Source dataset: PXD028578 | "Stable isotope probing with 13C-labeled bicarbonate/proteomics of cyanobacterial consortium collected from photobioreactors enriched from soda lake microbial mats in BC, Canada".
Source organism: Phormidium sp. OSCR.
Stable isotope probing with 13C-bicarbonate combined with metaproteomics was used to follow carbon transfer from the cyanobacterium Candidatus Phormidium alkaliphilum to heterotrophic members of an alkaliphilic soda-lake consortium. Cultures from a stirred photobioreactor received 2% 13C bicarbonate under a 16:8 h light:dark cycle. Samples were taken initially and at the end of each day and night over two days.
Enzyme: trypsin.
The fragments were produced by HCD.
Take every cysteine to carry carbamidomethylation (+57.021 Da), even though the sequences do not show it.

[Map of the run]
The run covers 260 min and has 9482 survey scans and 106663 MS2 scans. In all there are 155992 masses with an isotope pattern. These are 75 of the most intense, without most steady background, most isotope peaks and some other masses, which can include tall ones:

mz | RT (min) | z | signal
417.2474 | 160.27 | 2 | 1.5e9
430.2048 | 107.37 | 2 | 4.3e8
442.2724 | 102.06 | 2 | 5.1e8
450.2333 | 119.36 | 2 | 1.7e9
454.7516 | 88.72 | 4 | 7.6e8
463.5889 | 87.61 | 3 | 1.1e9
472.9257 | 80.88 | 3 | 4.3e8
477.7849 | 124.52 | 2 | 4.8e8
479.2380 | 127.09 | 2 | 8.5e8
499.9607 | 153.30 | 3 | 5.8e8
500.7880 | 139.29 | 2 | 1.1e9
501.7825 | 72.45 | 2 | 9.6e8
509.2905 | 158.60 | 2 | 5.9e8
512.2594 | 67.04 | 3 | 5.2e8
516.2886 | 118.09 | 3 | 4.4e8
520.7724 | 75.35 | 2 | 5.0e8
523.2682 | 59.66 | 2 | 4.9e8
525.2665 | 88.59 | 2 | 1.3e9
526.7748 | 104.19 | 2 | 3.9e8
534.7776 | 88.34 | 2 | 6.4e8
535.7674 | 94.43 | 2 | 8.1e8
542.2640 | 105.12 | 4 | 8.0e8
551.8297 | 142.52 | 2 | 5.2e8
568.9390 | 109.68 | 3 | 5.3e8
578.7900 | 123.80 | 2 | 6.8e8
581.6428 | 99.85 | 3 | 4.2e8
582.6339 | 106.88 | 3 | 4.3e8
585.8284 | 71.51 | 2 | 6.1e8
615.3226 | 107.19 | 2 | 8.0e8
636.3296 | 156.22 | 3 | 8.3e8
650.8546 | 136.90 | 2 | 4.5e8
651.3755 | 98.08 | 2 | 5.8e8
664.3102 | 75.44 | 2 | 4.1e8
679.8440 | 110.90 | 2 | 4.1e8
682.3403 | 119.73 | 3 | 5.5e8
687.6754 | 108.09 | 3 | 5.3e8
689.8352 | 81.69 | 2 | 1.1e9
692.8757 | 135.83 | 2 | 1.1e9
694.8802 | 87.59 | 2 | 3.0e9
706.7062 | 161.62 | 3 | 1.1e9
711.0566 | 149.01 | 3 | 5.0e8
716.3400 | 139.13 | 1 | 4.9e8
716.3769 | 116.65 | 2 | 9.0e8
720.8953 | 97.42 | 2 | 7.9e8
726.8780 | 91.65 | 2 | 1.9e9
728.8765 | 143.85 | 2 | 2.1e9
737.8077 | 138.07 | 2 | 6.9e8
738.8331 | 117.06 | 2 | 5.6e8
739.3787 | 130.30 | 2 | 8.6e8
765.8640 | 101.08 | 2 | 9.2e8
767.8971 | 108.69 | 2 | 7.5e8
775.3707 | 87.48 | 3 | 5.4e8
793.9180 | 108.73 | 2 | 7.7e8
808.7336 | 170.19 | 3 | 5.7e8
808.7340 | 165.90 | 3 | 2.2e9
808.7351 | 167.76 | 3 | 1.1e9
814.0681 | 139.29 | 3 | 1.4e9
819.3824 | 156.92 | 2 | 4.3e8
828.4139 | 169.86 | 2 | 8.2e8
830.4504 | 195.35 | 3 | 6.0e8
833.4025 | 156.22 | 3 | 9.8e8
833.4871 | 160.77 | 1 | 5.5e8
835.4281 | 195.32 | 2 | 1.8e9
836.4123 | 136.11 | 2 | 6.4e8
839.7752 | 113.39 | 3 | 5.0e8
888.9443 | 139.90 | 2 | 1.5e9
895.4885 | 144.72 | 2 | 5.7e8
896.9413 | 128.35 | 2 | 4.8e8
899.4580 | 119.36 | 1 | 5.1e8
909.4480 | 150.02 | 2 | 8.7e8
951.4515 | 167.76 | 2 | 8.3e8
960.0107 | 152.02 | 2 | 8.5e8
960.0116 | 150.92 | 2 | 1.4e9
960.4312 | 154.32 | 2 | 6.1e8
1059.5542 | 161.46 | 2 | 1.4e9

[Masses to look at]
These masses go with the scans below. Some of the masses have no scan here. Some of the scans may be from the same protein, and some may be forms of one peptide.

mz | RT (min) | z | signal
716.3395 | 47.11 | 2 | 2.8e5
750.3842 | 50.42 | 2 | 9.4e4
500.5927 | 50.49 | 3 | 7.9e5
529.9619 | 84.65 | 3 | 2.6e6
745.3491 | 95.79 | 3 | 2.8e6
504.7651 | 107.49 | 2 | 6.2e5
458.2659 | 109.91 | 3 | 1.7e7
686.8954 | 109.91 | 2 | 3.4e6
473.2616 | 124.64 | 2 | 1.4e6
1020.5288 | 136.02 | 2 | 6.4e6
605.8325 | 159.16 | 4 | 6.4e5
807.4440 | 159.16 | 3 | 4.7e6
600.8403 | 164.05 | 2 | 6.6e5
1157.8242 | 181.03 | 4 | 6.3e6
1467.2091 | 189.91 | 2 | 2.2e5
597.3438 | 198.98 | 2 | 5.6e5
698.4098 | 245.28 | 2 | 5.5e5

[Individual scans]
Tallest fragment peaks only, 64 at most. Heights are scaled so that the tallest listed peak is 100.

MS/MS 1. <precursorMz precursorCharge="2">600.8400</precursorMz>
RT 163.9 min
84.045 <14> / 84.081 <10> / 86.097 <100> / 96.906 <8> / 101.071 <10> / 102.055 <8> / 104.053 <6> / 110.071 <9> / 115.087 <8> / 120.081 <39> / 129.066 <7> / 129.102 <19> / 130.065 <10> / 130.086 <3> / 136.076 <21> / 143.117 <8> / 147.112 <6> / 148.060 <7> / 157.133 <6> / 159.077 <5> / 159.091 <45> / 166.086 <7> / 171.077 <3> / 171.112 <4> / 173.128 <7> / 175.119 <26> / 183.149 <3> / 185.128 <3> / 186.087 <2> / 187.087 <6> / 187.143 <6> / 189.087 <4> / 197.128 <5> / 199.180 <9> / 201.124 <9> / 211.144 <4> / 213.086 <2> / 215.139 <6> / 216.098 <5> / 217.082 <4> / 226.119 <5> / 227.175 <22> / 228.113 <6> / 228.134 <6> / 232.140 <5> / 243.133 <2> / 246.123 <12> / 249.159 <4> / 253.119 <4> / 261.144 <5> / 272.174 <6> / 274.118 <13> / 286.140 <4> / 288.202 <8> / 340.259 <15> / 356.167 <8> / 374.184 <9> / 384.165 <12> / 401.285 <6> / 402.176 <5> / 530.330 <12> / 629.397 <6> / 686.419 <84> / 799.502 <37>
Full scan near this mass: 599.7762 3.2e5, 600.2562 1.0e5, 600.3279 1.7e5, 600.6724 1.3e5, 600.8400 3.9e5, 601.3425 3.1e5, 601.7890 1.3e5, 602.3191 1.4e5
Candidate: GASWLGVELIR
Confidence: very strong, 99%
Fragment annotation: imm(E-H2O) at 84.05, imm(L/I) at 86.10, a2 at 101.07, imm(E) at 102.06, b2 at 129.07, int(LG-CO) at 143.12, int(AS) at 159.08, imm(W) at 159.09, int(LG) at 171.11, y1 at 175.12, int(LI-CO) at 199.18, int(EL-CO) at 215.14, b3 at 216.10, int(LI) at 227.18, int(EL) at 243.13, int(SW-CO) at 246.12, int(SW) at 274.12, int(GVE) at 286.14, y2 at 288.20, a4 at 374.18, b4-H2O at 384.17, y3 at 401.29, b4 at 402.18, y4 at 530.33, y5 at 629.40, y6 at 686.42, y7 at 799.50

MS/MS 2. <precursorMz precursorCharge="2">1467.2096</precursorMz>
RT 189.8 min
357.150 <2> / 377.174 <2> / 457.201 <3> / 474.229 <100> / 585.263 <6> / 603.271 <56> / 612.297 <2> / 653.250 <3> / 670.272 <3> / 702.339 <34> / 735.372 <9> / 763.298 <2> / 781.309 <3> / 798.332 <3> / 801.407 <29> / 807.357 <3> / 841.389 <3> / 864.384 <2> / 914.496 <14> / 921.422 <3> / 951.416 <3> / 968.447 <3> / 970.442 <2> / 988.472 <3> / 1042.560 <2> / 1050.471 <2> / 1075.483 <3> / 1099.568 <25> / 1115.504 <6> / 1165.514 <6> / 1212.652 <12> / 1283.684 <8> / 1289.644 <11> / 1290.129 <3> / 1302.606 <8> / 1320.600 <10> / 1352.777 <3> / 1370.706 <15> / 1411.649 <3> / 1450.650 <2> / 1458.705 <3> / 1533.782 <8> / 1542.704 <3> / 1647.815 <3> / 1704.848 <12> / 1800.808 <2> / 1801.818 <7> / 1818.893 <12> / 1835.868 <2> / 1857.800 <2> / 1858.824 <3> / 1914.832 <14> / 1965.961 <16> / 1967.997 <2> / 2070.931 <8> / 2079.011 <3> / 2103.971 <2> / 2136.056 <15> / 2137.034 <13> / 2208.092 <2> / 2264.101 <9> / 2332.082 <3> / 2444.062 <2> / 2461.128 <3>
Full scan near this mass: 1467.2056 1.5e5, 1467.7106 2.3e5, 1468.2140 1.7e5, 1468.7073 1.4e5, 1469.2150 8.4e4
Candidate: GGNNPSE[Methyl]GAGLFNGNYSALGQLVVEPSDR
Confidence: very weak, 25%
Alternatives: something else - moderate, 75%
Fragment annotation: y3 at 377.17, y4-NH3 at 457.20, y4 at 474.23, y5-H2O at 585.26, y5 at 603.27, b7-NH3 at 653.25, b7 at 670.27, y6 at 702.34, b9-NH3 at 781.31, b9 at 798.33, y7 at 801.41, y8 at 914.50, b11-NH3 at 951.42, b11 at 968.45, y9 at 1042.56, y10 at 1099.57, b12 at 1115.50, y11 at 1212.65, y12 at 1283.68, y13 at 1370.71, p-NH3++ at 1458.71, y14 at 1533.78, y15 at 1647.82, y16 at 1704.85, y17 at 1818.89, y18 at 1965.96, y19 at 2079.01, y20 at 2136.06, y22 at 2264.10

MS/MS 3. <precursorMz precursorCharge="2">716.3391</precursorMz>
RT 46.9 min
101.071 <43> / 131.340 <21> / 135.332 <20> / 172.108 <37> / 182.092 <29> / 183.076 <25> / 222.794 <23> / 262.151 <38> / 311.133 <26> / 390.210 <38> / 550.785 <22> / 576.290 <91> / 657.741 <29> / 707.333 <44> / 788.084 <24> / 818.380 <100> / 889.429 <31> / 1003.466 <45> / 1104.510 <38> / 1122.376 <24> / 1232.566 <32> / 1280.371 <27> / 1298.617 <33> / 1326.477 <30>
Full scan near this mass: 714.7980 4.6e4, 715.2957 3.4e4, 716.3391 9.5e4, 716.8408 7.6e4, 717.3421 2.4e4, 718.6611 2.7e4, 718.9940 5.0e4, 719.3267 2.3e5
Candidate: QAQTNANQWQSR
Confidence: very strong, 99%
Fragment annotation: a1 at 101.07, a2 at 172.11, b2-H2O at 182.09, b2-NH3 at 183.08, y2 at 262.15, b3-NH3 at 311.13, y3 at 390.21, y4 at 576.29, p-H2O++ at 707.33, y6 at 818.38, y7 at 889.43, y8 at 1003.47, y9 at 1104.51, y10 at 1232.57

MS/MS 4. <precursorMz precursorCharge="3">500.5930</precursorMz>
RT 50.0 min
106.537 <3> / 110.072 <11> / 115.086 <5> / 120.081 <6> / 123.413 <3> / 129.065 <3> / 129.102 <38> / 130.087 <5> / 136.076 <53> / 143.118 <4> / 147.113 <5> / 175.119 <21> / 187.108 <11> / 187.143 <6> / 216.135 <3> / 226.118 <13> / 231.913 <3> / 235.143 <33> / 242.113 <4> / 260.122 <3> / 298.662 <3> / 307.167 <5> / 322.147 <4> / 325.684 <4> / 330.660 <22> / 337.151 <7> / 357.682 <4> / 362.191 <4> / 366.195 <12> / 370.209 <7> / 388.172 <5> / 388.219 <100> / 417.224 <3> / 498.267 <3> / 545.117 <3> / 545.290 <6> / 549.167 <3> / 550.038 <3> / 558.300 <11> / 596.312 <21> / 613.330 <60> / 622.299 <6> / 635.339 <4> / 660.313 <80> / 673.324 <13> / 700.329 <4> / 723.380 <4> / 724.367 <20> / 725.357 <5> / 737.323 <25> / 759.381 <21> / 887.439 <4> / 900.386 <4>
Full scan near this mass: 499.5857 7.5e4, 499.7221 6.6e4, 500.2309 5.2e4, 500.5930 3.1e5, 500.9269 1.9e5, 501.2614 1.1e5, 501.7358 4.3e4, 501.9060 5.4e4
Candidate: M[Oxidation]RLQDVQPQPGSK
Confidence: very strong, 99%
Fragment annotation: y1-H2O at 129.10, y1-NH3 at 130.09, y1 at 147.11, y2-H2O at 216.14, int(QP) at 226.12, int(PGS) at 242.11, y6++ at 307.17, b5-NH3++ at 322.15, b5++ at 330.66, y7-H2O++ at 362.19, y4-H2O at 370.21, y4 at 388.22, b3 at 417.22, y5-H2O at 498.27, b4 at 545.29, b5-CH4SO at 596.31, y6 at 613.33, b5 at 660.31, y7-H2O at 723.38, y7-NH3 at 724.37, b6 at 759.38, b7 at 887.44

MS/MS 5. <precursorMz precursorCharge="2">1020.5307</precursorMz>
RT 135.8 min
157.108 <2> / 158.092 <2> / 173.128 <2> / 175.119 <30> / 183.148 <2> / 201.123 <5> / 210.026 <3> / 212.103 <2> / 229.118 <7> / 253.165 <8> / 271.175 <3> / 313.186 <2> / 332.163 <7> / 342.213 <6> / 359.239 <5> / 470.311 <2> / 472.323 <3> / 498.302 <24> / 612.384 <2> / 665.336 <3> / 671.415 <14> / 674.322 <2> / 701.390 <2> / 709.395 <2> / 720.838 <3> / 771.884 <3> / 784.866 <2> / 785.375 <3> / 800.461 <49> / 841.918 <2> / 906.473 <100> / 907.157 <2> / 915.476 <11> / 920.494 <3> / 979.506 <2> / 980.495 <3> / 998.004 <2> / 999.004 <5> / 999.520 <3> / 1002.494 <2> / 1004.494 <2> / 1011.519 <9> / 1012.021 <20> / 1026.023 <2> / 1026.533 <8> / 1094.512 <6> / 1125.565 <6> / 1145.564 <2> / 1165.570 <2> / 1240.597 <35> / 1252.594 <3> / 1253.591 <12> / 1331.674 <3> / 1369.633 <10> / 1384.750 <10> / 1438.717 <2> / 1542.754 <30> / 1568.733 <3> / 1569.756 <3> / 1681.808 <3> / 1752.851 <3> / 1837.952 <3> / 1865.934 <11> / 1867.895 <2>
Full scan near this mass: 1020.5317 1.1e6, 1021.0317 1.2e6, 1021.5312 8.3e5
Candidate: unidentified

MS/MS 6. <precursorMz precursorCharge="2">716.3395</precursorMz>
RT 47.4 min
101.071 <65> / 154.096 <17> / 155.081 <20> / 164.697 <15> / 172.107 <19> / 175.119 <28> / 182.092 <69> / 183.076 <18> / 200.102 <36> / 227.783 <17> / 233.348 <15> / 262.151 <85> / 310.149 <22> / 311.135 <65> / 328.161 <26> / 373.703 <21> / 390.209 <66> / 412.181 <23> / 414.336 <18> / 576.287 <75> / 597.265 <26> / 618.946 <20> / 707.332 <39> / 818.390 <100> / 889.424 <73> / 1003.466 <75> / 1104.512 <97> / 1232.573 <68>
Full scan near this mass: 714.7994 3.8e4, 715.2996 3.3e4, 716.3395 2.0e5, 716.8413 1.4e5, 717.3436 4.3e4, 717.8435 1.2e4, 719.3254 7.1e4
Same precursor as scan 3. The peaks in common include that scan's y2, y3, y4, y6, y7, y8, y9 and y10.
Candidate: QAQTNANQWQSR
Confidence: very strong, 99%
Fragment annotation: a1 at 101.07, a2 at 172.11, y1 at 175.12, b2-H2O at 182.09, b2-NH3 at 183.08, b2 at 200.10, y2 at 262.15, b3-H2O at 310.15, b3-NH3 at 311.14, b3 at 328.16, y3 at 390.21, b4-NH3 at 412.18, y4 at 576.29, b6-NH3 at 597.27, p-H2O++ at 707.33, y6 at 818.39, y7 at 889.42, y8 at 1003.47, y9 at 1104.51, y10 at 1232.57

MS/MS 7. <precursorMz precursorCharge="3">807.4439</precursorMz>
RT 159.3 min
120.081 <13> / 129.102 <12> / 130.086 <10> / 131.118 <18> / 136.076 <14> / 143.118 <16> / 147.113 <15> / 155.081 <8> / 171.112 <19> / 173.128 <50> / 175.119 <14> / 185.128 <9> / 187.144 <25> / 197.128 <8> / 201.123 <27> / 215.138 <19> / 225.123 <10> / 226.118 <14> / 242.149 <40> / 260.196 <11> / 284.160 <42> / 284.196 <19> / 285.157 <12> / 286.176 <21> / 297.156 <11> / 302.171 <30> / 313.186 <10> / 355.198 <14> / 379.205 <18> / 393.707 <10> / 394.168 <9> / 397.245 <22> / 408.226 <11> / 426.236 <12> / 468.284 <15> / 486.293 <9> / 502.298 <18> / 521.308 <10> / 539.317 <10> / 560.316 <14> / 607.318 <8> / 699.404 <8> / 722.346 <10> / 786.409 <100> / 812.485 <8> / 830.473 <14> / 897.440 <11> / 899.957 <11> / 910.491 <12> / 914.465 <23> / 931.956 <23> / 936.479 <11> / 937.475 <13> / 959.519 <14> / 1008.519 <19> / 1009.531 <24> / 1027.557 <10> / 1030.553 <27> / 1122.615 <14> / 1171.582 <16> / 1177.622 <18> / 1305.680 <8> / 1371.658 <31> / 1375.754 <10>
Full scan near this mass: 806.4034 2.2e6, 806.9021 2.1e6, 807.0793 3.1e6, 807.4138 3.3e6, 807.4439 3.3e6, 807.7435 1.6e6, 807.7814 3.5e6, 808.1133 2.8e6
Candidate: AVIVTDSSHVILSAIQPETVANR
Confidence: strong, 90%
Fragment annotation: a2 at 143.12, b2 at 171.11, y1 at 175.12, b3 at 284.20, int(VAN) at 285.16, int(AIQ) at 313.19, y7++ at 393.71, y5 at 560.32, y7 at 786.41, y8-NH3 at 897.44, y8 at 914.47, b10 at 1009.53, y9 at 1027.56, b11 at 1122.62, b14-H2O at 1375.75

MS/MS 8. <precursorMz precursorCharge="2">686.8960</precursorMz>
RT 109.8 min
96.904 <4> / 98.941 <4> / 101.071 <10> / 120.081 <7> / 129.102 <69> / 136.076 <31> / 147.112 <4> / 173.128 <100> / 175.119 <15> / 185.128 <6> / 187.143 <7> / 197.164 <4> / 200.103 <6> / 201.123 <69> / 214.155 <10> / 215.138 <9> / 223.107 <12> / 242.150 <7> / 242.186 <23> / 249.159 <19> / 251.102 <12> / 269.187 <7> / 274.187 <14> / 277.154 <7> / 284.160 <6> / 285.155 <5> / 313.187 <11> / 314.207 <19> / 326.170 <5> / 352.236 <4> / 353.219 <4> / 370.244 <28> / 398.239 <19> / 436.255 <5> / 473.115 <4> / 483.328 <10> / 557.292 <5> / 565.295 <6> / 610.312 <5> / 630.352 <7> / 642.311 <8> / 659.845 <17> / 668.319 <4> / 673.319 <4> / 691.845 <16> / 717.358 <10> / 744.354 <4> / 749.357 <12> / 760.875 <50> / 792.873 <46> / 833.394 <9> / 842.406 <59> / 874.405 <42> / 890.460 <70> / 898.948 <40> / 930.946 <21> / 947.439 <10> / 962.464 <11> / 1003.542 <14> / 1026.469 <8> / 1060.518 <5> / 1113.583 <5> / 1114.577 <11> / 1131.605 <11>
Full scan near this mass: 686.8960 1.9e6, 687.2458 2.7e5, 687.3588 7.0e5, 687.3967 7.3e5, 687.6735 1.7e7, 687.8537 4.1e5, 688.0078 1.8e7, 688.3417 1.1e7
Candidate: IKQIPLDEFAAK
Confidence: very strong, 99%
Fragment annotation: imm(Q) at 101.07, imm(F) at 120.08, y1-H2O at 129.10, y1 at 147.11, y2-NH3 at 201.12, b2 at 242.19, int(PLD) at 326.17, b3-H2O at 352.24, b3-NH3 at 353.22, b3 at 370.24, y4 at 436.26, b4 at 483.33, y5 at 565.30, y11++ at 630.35, int(PLDEFA) at 673.32, y8 at 890.46, y9 at 1003.54, y10-H2O at 1113.58, y10-NH3 at 1114.58, y10 at 1131.61
Another precursor seems to contribute: IAQLNDTIDDVR, charge 2, m/z 686.86; its peaks: y1 at 175.12, b2 at 185.13, y2 at 274.19, b3 at 313.19, y7 at 833.39, y8 at 947.44, y9 at 1060.52

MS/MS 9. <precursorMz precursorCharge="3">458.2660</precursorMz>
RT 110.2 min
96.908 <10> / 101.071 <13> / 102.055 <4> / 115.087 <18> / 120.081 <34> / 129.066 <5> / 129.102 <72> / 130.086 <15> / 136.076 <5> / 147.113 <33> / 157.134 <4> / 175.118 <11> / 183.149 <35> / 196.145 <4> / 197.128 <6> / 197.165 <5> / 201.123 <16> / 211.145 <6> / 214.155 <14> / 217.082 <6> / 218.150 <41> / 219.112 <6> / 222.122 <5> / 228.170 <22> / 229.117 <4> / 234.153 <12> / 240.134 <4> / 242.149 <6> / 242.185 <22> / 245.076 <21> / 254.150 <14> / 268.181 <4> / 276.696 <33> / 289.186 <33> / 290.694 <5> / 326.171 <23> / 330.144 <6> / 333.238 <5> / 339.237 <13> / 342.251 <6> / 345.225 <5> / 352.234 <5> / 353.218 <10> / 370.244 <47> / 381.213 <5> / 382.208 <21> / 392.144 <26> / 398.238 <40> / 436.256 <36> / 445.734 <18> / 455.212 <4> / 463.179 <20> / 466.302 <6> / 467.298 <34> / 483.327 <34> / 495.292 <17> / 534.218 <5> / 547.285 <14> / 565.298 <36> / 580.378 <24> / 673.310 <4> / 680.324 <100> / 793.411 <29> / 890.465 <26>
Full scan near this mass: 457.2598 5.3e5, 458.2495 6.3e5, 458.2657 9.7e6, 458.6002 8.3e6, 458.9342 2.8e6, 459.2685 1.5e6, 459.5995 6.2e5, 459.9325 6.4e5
The same neutral mass as scan 8, at another charge and at about the same time. The peaks in common include scan 8's b2, b3, b4, y1, y4, y5 and y8.
Candidate: IKQIPLDEFAAK
Confidence: very strong, 99%
Fragment annotation: imm(Q) at 101.07, imm(E) at 102.06, imm(F) at 120.08, y1-H2O at 129.10, y1-NH3 at 130.09, y1 at 147.11, int(IP-CO) at 183.15, y2-NH3 at 201.12, int(IP) at 211.15, int(QI-CO) at 214.16, int(DE-CO) at 217.08, y2 at 218.15, int(FA) at 219.11, int(LD) at 229.12, int(QI) at 242.15, b2 at 242.19, int(DE) at 245.08, y3 at 289.19, b5++ at 290.69, int(PLD) at 326.17, a3 at 342.25, b3-H2O at 352.23, b3-NH3 at 353.22, b3 at 370.24, int(DEF) at 392.14, y4 at 436.26, y8++ at 445.73, int(PLDE) at 455.21, int(DEFA) at 463.18, b4-NH3 at 466.30, int(KQIP) at 467.30, b4 at 483.33, y5-H2O at 547.29, y5 at 565.30, b5 at 580.38, y6 at 680.32, y7 at 793.41, y8 at 890.47

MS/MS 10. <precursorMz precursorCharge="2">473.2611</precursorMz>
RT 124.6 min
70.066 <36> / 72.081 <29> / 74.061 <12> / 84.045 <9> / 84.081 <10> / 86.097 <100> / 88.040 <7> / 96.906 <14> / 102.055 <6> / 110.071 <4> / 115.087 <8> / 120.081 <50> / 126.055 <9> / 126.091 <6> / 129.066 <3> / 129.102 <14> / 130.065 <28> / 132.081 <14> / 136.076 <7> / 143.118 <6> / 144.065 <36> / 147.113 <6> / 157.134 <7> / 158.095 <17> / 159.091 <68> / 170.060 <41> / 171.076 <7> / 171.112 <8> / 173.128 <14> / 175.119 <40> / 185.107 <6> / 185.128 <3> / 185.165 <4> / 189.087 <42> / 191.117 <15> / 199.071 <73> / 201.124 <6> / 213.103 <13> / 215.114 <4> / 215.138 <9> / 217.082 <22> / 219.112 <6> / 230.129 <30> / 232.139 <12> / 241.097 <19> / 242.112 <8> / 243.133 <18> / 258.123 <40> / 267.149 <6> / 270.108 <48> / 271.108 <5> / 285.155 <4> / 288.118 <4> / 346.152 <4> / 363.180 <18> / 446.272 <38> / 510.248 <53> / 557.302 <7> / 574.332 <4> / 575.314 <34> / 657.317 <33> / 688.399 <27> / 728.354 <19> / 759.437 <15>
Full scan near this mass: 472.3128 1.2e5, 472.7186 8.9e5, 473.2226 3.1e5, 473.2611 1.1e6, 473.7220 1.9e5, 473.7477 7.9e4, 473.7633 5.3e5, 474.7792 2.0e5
Candidate: WAIEGLTR
Confidence: very strong, 99%
From: 3-oxoacyl-(Acyl-carrier-protein) reductase (Osc7112_3908, K9VJH3, Phormidium nigroviride)
Fragment annotation: imm(T) at 74.06, imm(E-H2O) at 84.05, imm(L/I) at 86.10, imm(E) at 102.06, y1-NH3 at 158.10, imm(W) at 159.09, y1 at 175.12, a2 at 230.13, b2 at 258.12, y4 at 446.27, y5-H2O at 557.30, y5 at 575.31, y6 at 688.40, y7 at 759.44

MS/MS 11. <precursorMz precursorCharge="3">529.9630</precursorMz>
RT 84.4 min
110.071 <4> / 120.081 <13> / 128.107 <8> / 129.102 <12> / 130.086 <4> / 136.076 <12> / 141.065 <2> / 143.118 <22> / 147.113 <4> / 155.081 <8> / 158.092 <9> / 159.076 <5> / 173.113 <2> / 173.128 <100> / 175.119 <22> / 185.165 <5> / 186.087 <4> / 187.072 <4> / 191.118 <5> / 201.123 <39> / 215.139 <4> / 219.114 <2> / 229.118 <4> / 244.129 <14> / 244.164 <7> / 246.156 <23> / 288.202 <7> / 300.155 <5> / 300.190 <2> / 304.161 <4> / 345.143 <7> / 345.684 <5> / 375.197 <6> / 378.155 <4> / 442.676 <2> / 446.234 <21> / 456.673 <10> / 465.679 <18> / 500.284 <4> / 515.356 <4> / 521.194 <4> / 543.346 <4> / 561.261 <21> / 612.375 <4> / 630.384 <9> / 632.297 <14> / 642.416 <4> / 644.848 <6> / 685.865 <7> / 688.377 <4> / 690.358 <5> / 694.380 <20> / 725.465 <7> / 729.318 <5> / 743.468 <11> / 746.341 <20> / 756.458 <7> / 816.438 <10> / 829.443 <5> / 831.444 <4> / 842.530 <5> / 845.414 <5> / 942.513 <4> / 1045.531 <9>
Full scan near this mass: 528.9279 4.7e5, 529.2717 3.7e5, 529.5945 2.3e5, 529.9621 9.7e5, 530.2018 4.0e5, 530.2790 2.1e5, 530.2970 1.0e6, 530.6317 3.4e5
Candidate: SIVTK[Methyl]SIVNADAEAR
Confidence: strong, 90%
Fragment annotation: y1-NH3 at 158.09, int(AD-CO) at 159.08, a2 at 173.13, y1 at 175.12, int(NA) at 186.09, int(AD) at 187.07, b2 at 201.12, int(TK[Methyl]) at 244.16, y2 at 246.16, b3 at 300.19, y3 at 375.20, y4 at 446.23, a5 at 515.36, b5 at 543.35, y5 at 561.26, b6-H2O at 612.38, b6 at 630.38, y6 at 632.30, y12++ at 644.85, y13-NH3++ at 685.87, y13++ at 694.38, b7-H2O at 725.47, y7-NH3 at 729.32, b7 at 743.47, y7 at 746.34, b8 at 842.53, y8 at 845.41, y10 at 1045.53

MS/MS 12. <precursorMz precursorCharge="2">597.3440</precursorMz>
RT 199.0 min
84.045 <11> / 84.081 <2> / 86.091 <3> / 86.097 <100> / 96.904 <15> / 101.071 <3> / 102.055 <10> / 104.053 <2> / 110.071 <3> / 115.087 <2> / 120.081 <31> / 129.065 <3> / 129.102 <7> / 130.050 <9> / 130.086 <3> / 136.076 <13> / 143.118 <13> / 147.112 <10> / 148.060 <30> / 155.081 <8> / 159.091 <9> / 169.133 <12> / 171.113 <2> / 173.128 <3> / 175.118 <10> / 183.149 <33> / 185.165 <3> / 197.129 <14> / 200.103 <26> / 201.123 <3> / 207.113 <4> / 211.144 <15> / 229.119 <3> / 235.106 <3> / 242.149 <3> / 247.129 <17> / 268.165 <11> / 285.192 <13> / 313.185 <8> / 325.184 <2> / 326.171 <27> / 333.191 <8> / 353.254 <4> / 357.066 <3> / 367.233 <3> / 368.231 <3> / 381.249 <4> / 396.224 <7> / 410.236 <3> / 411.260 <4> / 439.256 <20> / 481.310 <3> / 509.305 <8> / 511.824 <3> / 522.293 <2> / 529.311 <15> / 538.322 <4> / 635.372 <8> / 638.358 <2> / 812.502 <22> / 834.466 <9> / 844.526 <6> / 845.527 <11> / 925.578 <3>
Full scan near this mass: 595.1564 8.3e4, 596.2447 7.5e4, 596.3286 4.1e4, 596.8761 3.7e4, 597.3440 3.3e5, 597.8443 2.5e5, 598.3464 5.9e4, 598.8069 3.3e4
Candidate: AGALPVPVEIVE
Confidence: very strong, 99%
Fragment annotation: imm(E-H2O) at 84.05, imm(L/I) at 86.10, a2 at 101.07, imm(E) at 102.06, b2 at 129.07, y1-H2O at 130.05, y1 at 148.06, b3 at 200.10, y2-H2O at 229.12, int(GAL) at 242.15, y2 at 247.13, a4 at 285.19, b4 at 313.19, int(PVE) at 326.17, int(ALPV) at 381.25, b5 at 410.24, int(PVEI) at 439.26, a6 at 481.31, b6 at 509.31, int(PVPVE) at 522.29, int(PVEIV) at 538.32, int(PVPVEI) at 635.37, b9 at 834.47

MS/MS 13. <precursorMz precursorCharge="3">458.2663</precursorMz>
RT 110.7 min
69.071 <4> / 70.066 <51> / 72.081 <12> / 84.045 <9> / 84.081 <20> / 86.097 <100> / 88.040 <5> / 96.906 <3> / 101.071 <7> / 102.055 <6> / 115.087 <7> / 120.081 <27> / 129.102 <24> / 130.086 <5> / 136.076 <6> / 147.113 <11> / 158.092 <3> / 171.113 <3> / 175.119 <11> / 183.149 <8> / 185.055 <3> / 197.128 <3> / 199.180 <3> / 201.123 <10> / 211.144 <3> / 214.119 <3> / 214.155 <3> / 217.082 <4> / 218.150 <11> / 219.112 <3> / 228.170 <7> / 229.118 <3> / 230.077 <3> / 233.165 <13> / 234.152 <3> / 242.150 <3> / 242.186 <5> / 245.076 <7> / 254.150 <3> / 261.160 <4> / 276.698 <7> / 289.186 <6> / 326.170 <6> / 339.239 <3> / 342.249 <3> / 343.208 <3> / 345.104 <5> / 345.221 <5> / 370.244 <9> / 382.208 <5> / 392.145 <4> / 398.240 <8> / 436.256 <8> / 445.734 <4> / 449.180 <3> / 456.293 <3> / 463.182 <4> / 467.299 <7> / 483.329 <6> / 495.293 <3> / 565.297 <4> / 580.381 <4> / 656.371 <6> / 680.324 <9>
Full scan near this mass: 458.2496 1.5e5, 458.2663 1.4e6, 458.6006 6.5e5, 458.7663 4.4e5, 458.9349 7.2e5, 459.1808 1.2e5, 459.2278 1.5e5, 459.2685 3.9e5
The same neutral mass as scan 8, in a different charge state. The peaks in common include scan 8's b2, b3, b4, y1, y4 and y5.
Candidate: IKQIPLDEFAAK
Confidence: very strong, 99%
Fragment annotation: imm(P) at 70.07, imm(E-H2O) at 84.05, imm(K-NH3) at 84.08, imm(L/I) at 86.10, imm(D) at 88.04, imm(Q) at 101.07, imm(E) at 102.06, imm(F) at 120.08, y1-H2O at 129.10, y1-NH3 at 130.09, y1 at 147.11, int(IP-CO) at 183.15, y2-NH3 at 201.12, int(IP) at 211.14, int(QI-CO) at 214.16, int(DE-CO) at 217.08, y2 at 218.15, int(FA) at 219.11, int(LD) at 229.12, b4-H2O++ at 233.17, int(QI) at 242.15, b2 at 242.19, int(DE) at 245.08, y3 at 289.19, int(PLD) at 326.17, a3 at 342.25, b3 at 370.24, int(DEF) at 392.15, y4 at 436.26, y8++ at 445.73, int(DEFA) at 463.18, int(KQIP) at 467.30, b4 at 483.33, y5 at 565.30, b5 at 580.38, y6 at 680.32

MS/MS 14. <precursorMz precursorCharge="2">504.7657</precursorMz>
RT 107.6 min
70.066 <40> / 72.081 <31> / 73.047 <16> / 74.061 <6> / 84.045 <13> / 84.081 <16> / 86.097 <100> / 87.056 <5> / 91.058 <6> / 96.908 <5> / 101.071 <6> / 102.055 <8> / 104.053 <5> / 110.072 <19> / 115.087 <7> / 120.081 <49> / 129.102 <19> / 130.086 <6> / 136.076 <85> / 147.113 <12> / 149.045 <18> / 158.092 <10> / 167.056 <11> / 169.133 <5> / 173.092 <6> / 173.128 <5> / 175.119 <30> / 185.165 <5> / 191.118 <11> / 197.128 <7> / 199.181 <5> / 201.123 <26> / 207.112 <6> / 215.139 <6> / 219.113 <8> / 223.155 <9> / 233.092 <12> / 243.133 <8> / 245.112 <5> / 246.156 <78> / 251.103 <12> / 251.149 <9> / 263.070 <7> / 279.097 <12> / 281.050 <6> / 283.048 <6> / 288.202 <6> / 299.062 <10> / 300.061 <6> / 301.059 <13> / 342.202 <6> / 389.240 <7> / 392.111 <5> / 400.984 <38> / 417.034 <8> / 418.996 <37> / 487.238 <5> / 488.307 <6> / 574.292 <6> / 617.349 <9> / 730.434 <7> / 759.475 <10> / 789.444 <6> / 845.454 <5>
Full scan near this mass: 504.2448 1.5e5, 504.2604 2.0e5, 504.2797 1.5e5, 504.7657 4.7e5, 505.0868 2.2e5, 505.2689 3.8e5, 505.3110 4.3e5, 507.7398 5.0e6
Candidate: YDIEVIEK
Confidence: strong, 90%
From: Magnesium-protoporphyrin IX monomethyl ester [oxidative] cyclase (acsF, A0A1U7J479, Phormidium tenue)
Fragment annotation: imm(V) at 72.08, imm(E-H2O) at 84.05, imm(K-NH3) at 84.08, imm(L/I) at 86.10, imm(E) at 102.06, y1-H2O at 129.10, y1-NH3 at 130.09, imm(Y) at 136.08, y1 at 147.11, a2 at 251.10, b2 at 279.10, int(IEV) at 342.20, y3 at 389.24, y4 at 488.31, y5 at 617.35, y6 at 730.43, y7 at 845.45

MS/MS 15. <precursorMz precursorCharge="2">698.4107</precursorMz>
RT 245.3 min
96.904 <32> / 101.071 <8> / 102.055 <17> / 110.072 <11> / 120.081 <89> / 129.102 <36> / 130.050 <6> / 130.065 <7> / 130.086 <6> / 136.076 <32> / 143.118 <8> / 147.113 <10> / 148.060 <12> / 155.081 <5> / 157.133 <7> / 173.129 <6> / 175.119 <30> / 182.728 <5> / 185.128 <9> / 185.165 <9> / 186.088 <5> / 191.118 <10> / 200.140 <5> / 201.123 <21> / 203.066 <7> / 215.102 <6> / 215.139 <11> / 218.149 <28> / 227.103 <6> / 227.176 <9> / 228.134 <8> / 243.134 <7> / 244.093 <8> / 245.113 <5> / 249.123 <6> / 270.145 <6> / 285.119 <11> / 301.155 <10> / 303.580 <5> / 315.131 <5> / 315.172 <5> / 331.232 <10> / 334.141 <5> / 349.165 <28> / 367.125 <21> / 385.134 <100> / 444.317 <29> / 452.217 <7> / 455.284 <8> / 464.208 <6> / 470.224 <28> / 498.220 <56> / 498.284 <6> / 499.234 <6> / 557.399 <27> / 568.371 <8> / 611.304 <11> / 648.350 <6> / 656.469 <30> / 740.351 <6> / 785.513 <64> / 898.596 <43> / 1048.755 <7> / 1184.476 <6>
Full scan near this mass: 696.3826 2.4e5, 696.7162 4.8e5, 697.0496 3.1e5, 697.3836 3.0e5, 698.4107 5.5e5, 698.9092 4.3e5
Candidate: [Gln->pyro-Glu]-QASDLLEVLLLAK
Confidence: very strong, 99%
Fragment annotation: imm(Q) at 101.07, imm(E) at 102.06, y1-H2O at 129.10, y1-NH3 at 130.09, y1 at 147.11, a2 at 155.08, int(LA-CO) at 157.13, int(LA) at 185.13, y2-H2O at 200.14, y2-NH3 at 201.12, int(SD) at 203.07, int(LE-CO) at 215.14, y2 at 218.15, int(LL) at 227.18, int(LE) at 243.13, y3 at 331.23, b4-H2O at 367.13, b4 at 385.13, y4 at 444.32, int(LLEV) at 455.28, a5 at 470.22, b5 at 498.22, y5 at 557.40, b6 at 611.30, y6 at 656.47, b7 at 740.35, y7 at 785.51, y8 at 898.60

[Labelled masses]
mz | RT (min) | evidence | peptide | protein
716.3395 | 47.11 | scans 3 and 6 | QAQTNANQWQSR | -
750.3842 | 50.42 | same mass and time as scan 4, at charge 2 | M[Oxidation]RLQDVQPQPGSK | -
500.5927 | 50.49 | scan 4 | M[Oxidation]RLQDVQPQPGSK | -
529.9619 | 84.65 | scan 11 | SIVTK[Methyl]SIVNADAEAR | -
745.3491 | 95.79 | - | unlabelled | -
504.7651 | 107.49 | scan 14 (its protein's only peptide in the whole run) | YDIEVIEK | acsF (rests on one peptide)
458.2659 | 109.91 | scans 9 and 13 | IKQIPLDEFAAK | -
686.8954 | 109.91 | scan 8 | IKQIPLDEFAAK | -
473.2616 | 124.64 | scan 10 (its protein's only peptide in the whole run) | WAIEGLTR | 3-oxoacyl-(Acyl-carrier-protein) reductase (K9VJH3) (rests on one peptide)
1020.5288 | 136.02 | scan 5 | unlabelled | -
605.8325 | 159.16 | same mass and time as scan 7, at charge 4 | AVIVTDSSHVILSAIQPETVANR | -
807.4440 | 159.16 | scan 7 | AVIVTDSSHVILSAIQPETVANR | -
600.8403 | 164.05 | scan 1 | GASWLGVELIR | -
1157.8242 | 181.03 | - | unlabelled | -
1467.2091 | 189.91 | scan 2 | GGNNPSE[Methyl]GAGLFNGNYSALGQLVVEPSDR (only a guess) | -
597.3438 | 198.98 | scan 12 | AGALPVPVEIVE | -
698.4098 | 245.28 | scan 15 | [Gln->pyro-Glu]-QASDLLEVLLLAK | -